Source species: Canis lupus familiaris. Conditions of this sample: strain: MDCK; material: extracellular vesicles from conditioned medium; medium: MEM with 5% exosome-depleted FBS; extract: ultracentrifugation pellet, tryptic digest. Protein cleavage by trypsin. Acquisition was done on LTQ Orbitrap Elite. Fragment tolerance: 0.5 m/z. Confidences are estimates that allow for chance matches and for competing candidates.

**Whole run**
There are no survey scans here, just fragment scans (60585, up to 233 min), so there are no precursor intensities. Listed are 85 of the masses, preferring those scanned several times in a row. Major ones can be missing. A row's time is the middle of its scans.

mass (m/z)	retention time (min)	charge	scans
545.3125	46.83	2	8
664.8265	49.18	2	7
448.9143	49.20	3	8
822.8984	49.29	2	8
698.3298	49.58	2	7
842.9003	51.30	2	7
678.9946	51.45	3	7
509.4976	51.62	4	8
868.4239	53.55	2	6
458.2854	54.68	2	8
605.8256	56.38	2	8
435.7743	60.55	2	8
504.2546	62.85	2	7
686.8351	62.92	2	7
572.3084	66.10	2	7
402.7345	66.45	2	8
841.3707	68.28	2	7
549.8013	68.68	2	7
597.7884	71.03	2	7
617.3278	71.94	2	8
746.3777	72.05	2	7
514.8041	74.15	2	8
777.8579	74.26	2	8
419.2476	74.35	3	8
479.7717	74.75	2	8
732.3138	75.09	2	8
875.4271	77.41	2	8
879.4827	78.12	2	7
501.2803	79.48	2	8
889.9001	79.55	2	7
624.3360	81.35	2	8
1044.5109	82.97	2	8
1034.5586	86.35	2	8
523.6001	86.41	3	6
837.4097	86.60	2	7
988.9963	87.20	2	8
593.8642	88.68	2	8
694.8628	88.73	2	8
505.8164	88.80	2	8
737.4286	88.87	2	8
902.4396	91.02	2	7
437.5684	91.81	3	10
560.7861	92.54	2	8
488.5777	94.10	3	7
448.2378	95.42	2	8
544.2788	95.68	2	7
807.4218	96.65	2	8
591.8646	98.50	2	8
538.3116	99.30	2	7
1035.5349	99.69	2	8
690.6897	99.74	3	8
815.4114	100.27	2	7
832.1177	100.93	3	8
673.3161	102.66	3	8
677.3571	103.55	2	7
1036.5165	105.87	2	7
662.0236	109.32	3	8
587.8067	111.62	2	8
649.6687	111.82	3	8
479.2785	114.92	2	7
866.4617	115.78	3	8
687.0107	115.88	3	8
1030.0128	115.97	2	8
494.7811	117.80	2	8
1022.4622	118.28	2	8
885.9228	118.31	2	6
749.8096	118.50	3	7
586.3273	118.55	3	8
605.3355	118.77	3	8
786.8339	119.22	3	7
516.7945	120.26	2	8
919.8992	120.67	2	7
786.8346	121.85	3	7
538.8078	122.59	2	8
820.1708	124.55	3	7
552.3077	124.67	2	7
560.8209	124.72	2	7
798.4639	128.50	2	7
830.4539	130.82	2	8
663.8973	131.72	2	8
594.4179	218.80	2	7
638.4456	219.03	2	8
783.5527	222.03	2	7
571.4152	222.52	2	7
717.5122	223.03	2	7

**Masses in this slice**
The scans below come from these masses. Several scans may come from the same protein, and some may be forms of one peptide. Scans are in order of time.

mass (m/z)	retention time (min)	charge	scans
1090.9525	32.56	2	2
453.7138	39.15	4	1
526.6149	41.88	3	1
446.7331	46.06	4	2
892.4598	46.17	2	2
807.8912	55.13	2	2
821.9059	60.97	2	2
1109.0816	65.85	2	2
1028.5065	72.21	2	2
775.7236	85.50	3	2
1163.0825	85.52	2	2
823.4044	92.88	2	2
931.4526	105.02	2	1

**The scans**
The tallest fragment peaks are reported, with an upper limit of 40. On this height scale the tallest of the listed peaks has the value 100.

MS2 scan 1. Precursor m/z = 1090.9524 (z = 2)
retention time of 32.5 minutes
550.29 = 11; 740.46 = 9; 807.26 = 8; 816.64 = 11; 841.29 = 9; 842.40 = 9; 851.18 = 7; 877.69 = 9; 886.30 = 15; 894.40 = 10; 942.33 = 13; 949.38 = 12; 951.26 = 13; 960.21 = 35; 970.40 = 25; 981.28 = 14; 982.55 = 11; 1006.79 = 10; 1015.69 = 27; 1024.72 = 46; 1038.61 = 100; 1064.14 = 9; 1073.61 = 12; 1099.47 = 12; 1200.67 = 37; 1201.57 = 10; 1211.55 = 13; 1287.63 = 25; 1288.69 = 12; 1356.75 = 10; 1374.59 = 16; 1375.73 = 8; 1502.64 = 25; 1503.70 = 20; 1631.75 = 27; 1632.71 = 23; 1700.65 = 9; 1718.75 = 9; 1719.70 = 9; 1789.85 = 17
Proposed peptides: {"[+57.0215]-KPAQEETEETSSQESAEED": 0.40, "K[+57.0215]PAQEETEETSSQESAEED": 0.15, "KPAQEE[+57.0215]TEETSSQESAEED": 0.05, "KPAQE[+57.0215]ETEETSSQESAEED": 0.05, "none of these": 0.35}
The fragments leave the site open.
Annotation, taking the likeliest candidate: 550.29 y5+, 807.26 y7+, 894.40 y8+, 981.28 y9+, 1211.55 y11+, 740.46 b6+, 841.29 b7+, 970.40 b8+, 1099.47 b9+, 1200.67 b10+, 1287.63 b11+, 1374.59 b12+, 1502.64 b13+, 1631.75 b14+, 816.64 b14++, 1718.75 b15+, 1789.85 b16+, 960.21 b17++, 1024.72 b18++, 1356.75 b12-H2O+, 1700.65 b15-H2O+, 851.18 b15-H2O++, 1201.57 b10+ 13C, 1288.69 b11+ 13C, 1375.73 b12+ 13C, 1503.70 b13+ 13C, 1632.71 b14+ 13C, 1719.70 b15+ 13C

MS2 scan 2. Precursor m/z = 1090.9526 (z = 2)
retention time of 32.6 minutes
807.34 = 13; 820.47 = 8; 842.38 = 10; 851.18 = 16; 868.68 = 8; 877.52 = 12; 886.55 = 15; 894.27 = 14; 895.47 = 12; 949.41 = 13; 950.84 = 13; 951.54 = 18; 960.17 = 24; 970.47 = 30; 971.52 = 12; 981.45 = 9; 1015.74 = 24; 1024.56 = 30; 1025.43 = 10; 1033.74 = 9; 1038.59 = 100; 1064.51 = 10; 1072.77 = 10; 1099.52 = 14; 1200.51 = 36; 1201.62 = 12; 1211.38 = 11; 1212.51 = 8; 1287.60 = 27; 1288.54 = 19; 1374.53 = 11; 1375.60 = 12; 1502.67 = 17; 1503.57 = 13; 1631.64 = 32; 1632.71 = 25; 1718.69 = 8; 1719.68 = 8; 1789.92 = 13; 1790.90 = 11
Proposed peptides: {"[+57.0215]-KPAQEETEETSSQESAEED": 0.30, "K[+57.0215]PAQEETEETSSQESAEED": 0.15, "KPAQEETE[+57.0215]ETSSQESAEED": 0.05, "KPAQEE[+57.0215]TEETSSQESAEED": 0.05, "none of these": 0.45}
The fragments leave the site open.
Annotation, taking the likeliest candidate: 807.34 y7+, 894.27 y8+, 981.45 y9+, 1211.38 y11+, 970.47 b8+, 1099.52 b9+, 1200.51 b10+, 1287.60 b11+, 1374.53 b12+, 1502.67 b13+, 1631.64 b14+, 1718.69 b15+, 1789.92 b16+, 960.17 b17++, 1024.56 b18++, 1064.51 y10-H2O+, 971.52 b8+ 13C, 1201.62 b10+ 13C, 1212.51 y11+ 13C, 1288.54 b11+ 13C, 1375.60 b12+ 13C, 1503.57 b13+ 13C, 1632.71 b14+ 13C, 1719.68 b15+ 13C, 1790.90 b16+ 13C

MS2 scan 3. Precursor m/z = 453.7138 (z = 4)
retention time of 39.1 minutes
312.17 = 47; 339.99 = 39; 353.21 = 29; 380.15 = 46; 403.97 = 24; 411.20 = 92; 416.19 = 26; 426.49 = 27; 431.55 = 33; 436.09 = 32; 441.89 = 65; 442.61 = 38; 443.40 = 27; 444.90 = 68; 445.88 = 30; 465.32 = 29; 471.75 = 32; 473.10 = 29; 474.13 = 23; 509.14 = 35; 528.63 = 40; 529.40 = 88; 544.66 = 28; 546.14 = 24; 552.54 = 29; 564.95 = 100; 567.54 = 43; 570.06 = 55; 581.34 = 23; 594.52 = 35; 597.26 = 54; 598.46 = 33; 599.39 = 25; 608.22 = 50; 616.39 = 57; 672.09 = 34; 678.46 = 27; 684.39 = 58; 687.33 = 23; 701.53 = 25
Proposed peptides: {"REYHNDNQASWVHR": 0.99}
Annotation: 312.17 y2+, 411.20 y3+, 597.26 y4+, 684.39 y5+, 442.61 y7++, 465.32 b7++, 529.40 b8++, 564.95 b9++, 608.22 b10++, 701.53 b11++

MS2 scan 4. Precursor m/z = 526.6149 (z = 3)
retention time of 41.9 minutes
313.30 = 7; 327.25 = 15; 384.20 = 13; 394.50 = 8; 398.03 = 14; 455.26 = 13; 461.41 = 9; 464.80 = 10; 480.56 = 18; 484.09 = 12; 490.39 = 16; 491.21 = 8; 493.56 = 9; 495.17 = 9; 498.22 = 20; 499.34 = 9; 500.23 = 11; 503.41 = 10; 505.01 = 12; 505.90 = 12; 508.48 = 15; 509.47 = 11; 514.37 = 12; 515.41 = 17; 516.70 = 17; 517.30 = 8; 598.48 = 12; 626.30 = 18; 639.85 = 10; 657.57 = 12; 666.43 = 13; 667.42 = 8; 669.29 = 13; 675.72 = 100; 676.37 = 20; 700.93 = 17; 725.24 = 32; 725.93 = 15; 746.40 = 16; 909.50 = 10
Proposed peptides: {"KVVGDVAYNEAKER": 0.99}
Annotation: 503.41 y4+, 746.40 y6+, 909.50 y7+, 455.26 y7++, 626.30 y11++, 675.72 y12++, 725.24 y13++, 327.25 b3+, 384.20 b4+, 669.29 b7+

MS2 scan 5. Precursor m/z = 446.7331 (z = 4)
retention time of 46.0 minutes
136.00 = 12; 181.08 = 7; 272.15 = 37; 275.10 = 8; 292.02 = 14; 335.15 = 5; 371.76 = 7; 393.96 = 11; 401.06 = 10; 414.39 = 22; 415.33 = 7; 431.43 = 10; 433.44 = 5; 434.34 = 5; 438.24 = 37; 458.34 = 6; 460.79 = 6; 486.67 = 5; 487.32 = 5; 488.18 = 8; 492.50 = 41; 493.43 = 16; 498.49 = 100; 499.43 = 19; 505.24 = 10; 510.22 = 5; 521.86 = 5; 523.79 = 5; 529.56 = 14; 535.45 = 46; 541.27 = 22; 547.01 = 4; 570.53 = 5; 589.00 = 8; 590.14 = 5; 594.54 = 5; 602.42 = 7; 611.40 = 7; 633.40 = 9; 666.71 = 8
Proposed peptides: {"YQLSIHKNPNTSEPR": 0.99}
Annotation: 272.15 y2+, 401.06 y3+, 488.18 y4+, 521.86 y9++, 393.96 y10+++, 498.49 y13+++, 292.02 b2+, 371.76 b6++, 505.24 b13+++, 275.10 b2-NH3+, 541.27 b9++ or y14+++, 136.00 imm. Y

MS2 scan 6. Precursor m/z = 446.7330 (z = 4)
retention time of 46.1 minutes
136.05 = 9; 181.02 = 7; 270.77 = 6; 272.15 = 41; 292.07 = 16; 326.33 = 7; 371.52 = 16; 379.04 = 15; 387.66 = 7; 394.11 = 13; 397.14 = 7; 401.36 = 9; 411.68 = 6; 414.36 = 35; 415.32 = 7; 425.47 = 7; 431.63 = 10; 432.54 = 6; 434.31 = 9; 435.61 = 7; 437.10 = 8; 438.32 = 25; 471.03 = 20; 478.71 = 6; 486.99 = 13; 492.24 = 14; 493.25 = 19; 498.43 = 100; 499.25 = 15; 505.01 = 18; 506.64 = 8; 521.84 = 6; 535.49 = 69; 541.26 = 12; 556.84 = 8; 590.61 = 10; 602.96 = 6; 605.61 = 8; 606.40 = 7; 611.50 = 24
Same precursor as scan 5 and at about the same time. Recurring here: scan 5's b2+, y2+, y9++, y10+++ and y13+++.
Proposed peptides: {"YQLSIHKNPNTSEPR": 0.99}
Annotation: 272.15 y2+, 521.84 y9++, 590.61 y10++, 394.11 y10+++, 498.43 y13+++, 292.07 b2+, 492.24 b4+, 493.25 b8++, 541.26 b9++ or y14+++, 136.05 imm. Y

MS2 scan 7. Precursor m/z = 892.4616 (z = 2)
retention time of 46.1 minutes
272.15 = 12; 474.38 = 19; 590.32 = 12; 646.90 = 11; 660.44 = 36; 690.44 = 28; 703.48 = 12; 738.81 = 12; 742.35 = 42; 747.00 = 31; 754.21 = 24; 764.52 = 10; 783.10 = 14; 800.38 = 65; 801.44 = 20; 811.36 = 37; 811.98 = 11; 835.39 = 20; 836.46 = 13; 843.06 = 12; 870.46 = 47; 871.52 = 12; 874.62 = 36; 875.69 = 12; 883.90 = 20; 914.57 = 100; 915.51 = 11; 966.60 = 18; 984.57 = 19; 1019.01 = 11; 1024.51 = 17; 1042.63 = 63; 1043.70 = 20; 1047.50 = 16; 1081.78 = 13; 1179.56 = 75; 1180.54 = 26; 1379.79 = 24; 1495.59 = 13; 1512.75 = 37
Proposed peptides: {"YQLSIHKNPNTSEPR": 0.99}
Annotation: 272.15 y2+, 703.48 y6+, 800.38 y7+, 914.57 y8+, 1042.63 y9+, 1179.56 y10+, 590.32 y10++, 646.90 y11++, 1379.79 y12+, 690.44 y12++, 747.00 y13++, 811.36 y14++, 742.35 b6+, 870.46 b7+, 984.57 b8+, 1512.75 b13+, 1024.51 y9-H2O+, 474.38 b4-H2O+, 966.60 b8-H2O+, 801.44 y7+ 13C, 871.52 b7+ 13C, 915.51 y8+ 13C, 1043.70 y9+ 13C, 1180.54 y10+ 13C

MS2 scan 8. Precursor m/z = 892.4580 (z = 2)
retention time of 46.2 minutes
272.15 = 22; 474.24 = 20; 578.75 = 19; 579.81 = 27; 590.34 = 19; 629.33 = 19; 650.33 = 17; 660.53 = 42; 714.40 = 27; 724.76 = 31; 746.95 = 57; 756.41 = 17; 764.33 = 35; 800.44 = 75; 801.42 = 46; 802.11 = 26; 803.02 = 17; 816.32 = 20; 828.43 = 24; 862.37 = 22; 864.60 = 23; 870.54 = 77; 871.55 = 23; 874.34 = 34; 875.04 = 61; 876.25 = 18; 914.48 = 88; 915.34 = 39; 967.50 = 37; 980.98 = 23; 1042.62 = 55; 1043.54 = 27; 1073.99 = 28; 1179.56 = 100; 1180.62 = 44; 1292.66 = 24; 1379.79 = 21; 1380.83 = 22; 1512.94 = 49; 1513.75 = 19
The same precursor as scan 7 and at about the same time. Recurring here: scan 7's y2+, y7+, y8+, y9+, y10+, y10++, y12+ and y13++.
Proposed peptides: {"YQLSIHKNPNTSEPR": 0.98}
Annotation: 272.15 y2+, 800.44 y7+, 914.48 y8+, 1042.62 y9+, 1179.56 y10+, 590.34 y10++, 1292.66 y11+, 1379.79 y12+, 746.95 y13++, 870.54 b7+, 802.11 y14-H2O++, 474.24 b4-H2O+, 967.50 b8-NH3+, 714.40 a6+, 801.42 y7+ 13C, 871.55 b7+ 13C, 915.34 y8+ 13C, 1043.54 y9+ 13C, 1180.62 y10+ 13C, 1380.83 y12+ 13C

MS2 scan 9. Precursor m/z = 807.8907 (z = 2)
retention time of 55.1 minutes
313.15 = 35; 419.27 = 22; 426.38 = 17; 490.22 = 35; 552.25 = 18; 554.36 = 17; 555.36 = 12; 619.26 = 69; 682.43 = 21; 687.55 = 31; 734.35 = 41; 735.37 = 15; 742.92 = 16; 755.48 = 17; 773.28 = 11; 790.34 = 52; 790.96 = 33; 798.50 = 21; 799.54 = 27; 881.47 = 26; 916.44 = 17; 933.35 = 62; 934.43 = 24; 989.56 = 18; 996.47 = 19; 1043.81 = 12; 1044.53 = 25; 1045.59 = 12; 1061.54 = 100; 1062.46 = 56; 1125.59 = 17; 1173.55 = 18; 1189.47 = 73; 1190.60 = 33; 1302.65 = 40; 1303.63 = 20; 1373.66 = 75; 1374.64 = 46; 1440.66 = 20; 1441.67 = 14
Proposed peptides: {"IQALQQQADEAEDR": 0.99}
Annotation: 419.27 y3+, 490.22 y4+, 619.26 y5+, 734.35 y6+, 933.35 y8+, 1061.54 y9+, 1189.47 y10+, 1302.65 y11+, 1373.66 y12+, 687.55 y12++, 313.15 b3+, 426.38 b4+, 554.36 b5+, 682.43 b6+, 881.47 b8+, 996.47 b9+, 1125.59 b10+, 1440.66 b13+, 916.44 y8-NH3+, 735.37 y6+ 13C, 934.43 y8+ 13C, 1062.46 y9+ 13C, 1190.60 y10+ 13C, 1303.63 y11+ 13C, 1374.64 y12+ 13C, 1441.67 b13+ 13C

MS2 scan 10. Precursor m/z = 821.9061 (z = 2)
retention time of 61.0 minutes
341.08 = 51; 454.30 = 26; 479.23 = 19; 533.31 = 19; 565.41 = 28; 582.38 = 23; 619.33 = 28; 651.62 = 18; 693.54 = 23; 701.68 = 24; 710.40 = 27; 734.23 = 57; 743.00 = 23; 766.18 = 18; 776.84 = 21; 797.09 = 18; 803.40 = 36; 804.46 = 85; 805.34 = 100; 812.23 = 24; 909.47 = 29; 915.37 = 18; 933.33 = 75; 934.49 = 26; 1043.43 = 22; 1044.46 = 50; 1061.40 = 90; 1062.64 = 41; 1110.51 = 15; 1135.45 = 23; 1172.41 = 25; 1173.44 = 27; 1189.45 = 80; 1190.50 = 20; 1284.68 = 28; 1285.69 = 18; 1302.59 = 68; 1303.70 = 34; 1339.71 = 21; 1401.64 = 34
Proposed peptides: {"IQVLQQQADDAEER": 0.99}
Annotation: 619.33 y5+, 734.23 y6+, 805.34 y7+, 933.33 y8+, 1061.40 y9+, 1189.45 y10+, 1302.59 y11+, 1401.64 y12+, 341.08 b3+, 454.30 b4+, 582.38 b5+, 710.40 b6+, 909.47 b8+, 1339.71 b12+, 915.37 y8-H2O+, 1043.43 y9-H2O+, 1172.41 y10-NH3+, 565.41 b5-NH3+, 934.49 y8+ 13C, 1190.50 y10+ 13C, 1303.70 y11+ 13C

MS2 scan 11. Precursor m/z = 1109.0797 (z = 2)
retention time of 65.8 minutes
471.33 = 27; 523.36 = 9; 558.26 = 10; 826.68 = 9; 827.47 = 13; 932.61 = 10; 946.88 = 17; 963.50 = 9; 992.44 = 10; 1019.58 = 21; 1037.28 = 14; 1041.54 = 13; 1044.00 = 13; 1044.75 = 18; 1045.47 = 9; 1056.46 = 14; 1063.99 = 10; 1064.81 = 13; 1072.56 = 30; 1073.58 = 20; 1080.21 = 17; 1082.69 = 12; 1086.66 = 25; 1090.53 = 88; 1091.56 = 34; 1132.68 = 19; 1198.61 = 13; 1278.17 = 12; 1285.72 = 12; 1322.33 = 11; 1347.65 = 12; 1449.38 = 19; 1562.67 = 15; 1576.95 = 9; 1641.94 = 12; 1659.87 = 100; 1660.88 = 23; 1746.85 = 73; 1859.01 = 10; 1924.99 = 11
Proposed peptides: {"TKEAQPSQSQISYQGLPVQK": 0.90}
Annotation: 471.33 y4+, 932.61 y8+, 1019.58 y9+, 1132.68 y10+, 1347.65 y12+, 1562.67 y14+, 1659.87 y15+, 1859.01 y17+, 558.26 b5+, 1198.61 b11+, 1285.72 b12+, 1746.85 b16+, 1641.94 y15-H2O+, 1924.99 b18-H2O+, 1660.88 y15+ 13C

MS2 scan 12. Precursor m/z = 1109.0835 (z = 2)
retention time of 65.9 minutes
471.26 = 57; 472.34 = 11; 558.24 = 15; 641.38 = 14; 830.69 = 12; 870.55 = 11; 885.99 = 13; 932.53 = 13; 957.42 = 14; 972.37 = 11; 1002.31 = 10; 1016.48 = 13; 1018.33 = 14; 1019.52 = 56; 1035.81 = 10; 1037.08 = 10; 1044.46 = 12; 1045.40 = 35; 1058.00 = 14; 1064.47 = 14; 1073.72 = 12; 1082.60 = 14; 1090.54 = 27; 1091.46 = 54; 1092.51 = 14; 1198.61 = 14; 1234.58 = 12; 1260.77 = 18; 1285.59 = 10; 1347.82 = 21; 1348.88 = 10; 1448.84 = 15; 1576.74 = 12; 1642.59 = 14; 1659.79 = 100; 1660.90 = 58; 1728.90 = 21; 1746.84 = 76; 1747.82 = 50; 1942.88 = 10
The same precursor as scan 11 and at about the same time. Recurring here: that scan's b11+, b12+, b16+, y4+, y8+, y9+, y12+ and y15+.
Proposed peptides: {"TKEAQPSQSQISYQGLPVQK": 0.99}
Annotation: 471.26 y4+, 641.38 y6+, 932.53 y8+, 1019.52 y9+, 1260.77 y11+, 1347.82 y12+, 1659.79 y15+, 830.69 y15++, 558.24 b5+, 870.55 b8+, 957.42 b9+, 1198.61 b11+, 1285.59 b12+, 1576.74 b14+, 1746.84 b16+, 1942.88 b18+, 1728.90 b16-H2O+, 472.34 y4+ 13C, 1348.88 y12+ 13C, 1660.90 y15+ 13C, 1747.82 b16+ 13C

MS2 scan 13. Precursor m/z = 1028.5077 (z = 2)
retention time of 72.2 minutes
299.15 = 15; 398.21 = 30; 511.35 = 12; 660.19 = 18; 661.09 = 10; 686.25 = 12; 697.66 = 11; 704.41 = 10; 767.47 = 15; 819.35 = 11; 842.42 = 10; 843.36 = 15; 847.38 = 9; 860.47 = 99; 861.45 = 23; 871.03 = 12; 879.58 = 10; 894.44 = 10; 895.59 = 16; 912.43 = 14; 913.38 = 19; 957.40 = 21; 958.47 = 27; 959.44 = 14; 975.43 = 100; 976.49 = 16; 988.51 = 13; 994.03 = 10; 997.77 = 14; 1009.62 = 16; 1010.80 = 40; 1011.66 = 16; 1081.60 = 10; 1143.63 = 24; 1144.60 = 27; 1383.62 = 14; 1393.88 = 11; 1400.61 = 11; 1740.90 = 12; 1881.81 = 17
Proposed peptides: {"[+57.0215]-IQVLQQQADDAEERAER": 0.70, "none of these": 0.30}
Annotation: 660.19 y5+, 860.47 y7+, 975.43 y8+, 879.58 y15++, 299.15 b2+, 398.21 b3+, 511.35 b4+, 767.47 b6+, 895.59 b7+, 1081.60 b9+, 1881.81 b16+, 842.42 y7-H2O+, 843.36 y7-NH3+, 957.40 y8-H2O+, 958.47 y8-NH3+, 1143.63 y10-H2O+, 1144.60 y10-NH3+, 1400.61 y12-NH3+, 1740.90 y15-NH3+, 661.09 y5+ 13C, 861.45 y7+ 13C, 959.44 y8-NH3+ 13C, 976.49 y8+ 13C

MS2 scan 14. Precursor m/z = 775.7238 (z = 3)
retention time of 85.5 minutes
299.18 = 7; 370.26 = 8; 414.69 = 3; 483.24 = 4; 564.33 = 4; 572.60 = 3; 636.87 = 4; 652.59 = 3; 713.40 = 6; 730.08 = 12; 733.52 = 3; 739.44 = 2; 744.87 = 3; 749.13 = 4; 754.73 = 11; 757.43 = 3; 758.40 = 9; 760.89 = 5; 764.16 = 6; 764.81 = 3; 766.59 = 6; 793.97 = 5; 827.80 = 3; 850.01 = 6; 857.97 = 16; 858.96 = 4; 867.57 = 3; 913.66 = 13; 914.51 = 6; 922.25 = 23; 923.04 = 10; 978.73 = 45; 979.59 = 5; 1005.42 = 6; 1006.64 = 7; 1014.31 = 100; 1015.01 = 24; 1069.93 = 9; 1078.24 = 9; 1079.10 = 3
Proposed peptides: {"[+57.0215]-IQALQQQADEAEDRAQGLQR": 0.85, "none of these": 0.15}
Annotation: 636.87 y11++, 730.08 y13++, 793.97 y14++, 857.97 y15++, 922.25 y16++, 978.73 y17++, 1014.31 y18++, 1078.24 y19++, 299.18 b2+, 370.26 b3+, 483.24 b4+, 739.44 b6+, 867.57 b7+

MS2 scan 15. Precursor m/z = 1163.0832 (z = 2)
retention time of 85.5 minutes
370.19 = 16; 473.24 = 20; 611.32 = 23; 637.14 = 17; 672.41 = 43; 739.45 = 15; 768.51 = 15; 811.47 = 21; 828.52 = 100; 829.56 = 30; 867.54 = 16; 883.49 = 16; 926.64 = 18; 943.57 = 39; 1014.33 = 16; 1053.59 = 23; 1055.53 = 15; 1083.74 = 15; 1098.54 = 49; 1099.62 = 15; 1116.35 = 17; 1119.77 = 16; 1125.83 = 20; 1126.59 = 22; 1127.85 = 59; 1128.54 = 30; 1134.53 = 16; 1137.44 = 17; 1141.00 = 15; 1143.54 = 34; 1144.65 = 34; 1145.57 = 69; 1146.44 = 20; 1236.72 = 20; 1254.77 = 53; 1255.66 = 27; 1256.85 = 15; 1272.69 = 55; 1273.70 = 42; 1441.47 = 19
Same neutral mass as scan 14, in a different charge state and at about the same time. The peaks in common include that scan's b3+, b6+, b7+, y11++ and y18++.
Proposed peptides: {"[+57.0215]-IQALQQQADEAEDRAQGLQR": 0.70, "none of these": 0.30}
Annotation: 473.24 y4+, 672.41 y6+, 828.52 y7+, 943.57 y8+, 1143.54 y10+, 1272.69 y11+, 637.14 y11++, 1014.33 y18++, 370.19 b3+, 611.32 b5+, 739.45 b6+, 867.54 b7+, 1053.59 b9+, 811.47 y7-NH3+, 1055.53 y9-NH3+, 1126.59 y10-NH3+, 1236.72 b11-NH3+, 829.56 y7+ 13C, 1273.70 y11+ 13C

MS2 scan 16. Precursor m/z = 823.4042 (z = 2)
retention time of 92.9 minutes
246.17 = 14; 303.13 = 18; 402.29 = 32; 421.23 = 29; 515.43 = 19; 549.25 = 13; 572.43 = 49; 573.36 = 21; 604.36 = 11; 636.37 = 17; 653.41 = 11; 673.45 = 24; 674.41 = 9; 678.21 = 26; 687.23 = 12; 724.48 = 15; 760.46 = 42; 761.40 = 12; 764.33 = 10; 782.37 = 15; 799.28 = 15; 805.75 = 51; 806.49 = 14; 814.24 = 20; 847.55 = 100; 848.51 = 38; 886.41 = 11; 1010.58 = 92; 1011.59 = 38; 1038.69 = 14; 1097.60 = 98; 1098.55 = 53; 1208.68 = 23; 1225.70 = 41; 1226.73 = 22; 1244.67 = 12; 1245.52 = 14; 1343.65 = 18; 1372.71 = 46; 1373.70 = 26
Proposed peptides: {"C[+57.0215]IFQSYSSTGLVQR": 0.99}
Annotation: 303.13 y2+, 402.29 y3+, 515.43 y4+, 572.43 y5+, 673.45 y6+, 760.46 y7+, 847.55 y8+, 1010.58 y9+, 1097.60 y10+, 1225.70 y11+, 1372.71 y12+, 687.23 y12++, 421.23 b3+, 549.25 b4+, 636.37 b5+, 799.28 b6+, 886.41 b7+, 1244.67 b11+, 1343.65 b12+, 1208.68 y11-NH3+, 604.36 y11-H2O++, 782.37 b6-NH3+, 246.17 a2+, 814.24 p-H2O++, 573.36 y5+ 13C, 674.41 y6+ 13C, 761.40 y7+ 13C, 848.51 y8+ 13C, 1011.59 y9+ 13C, 1098.55 y10+ 13C, 1226.73 y11+ 13C, 1373.70 y12+ 13C

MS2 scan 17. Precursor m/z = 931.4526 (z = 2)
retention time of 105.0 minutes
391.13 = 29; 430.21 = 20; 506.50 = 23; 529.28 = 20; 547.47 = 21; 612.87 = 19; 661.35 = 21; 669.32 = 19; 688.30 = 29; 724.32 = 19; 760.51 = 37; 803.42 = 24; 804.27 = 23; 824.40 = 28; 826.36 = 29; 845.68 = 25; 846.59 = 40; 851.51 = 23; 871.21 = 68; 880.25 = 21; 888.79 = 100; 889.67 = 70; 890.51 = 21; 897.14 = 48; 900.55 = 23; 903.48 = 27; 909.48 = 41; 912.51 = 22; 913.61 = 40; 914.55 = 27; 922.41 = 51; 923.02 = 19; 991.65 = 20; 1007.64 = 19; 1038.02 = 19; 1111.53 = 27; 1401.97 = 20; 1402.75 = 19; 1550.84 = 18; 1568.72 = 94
Proposed peptides: {"[+57.0215]-HVSIQEAESYAESVGAK": 0.30, "H[+57.0215]VSIQEAESYAESVGAK": 0.10, "none of these": 0.60}
The fragments leave the site open.
Annotation, taking the likeliest candidate: 661.35 y7+, 824.40 y8+, 1111.53 y11+, 1568.72 y15+, 547.47 y11-H2O++, 1550.84 y15-H2O+, 922.41 p-H2O++

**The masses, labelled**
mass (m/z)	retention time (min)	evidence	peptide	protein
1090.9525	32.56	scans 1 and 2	[+57.0215]-KPAQEETEETSSQESAEED (only a guess)	HMGA2, if the peptide is right
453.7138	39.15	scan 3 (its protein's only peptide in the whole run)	REYHNDNQASWVHR	PLA2G4A (rests on one peptide)
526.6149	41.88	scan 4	KVVGDVAYNEAKER	MTHFD1
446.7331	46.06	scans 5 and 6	YQLSIHKNPNTSEPR	ATP1A1
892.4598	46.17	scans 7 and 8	YQLSIHKNPNTSEPR	ATP1A1
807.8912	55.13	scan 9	IQALQQQADEAEDR	a variant or close relative of TPM3
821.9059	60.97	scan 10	IQVLQQQADDAEER	TPM3
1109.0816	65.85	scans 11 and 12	TKEAQPSQSQISYQGLPVQK	LTBP1
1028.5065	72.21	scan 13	[+57.0215]-IQVLQQQADDAEERAER (uncertain)	TPM3, if the peptide is right
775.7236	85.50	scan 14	[+57.0215]-IQALQQQADEAEDRAQGLQR	a variant or close relative of TPM3
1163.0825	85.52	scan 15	[+57.0215]-IQALQQQADEAEDRAQGLQR (uncertain)	a variant or close relative of TPM3, if the peptide is right
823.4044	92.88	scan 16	C[+57.0215]IFQSYSSTGLVQR	SLC44A4
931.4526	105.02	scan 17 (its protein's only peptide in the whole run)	[+57.0215]-HVSIQEAESYAESVGAK (only a guess)	RAB21, if the peptide is right (rests on one peptide)

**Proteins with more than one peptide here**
- Scans 9, 10 and 14: 3 peptides of Tropomyosin 3 (TPM3, A0A8I3NRI7) or of its close relatives. Scans 13 and 15 may belong here too.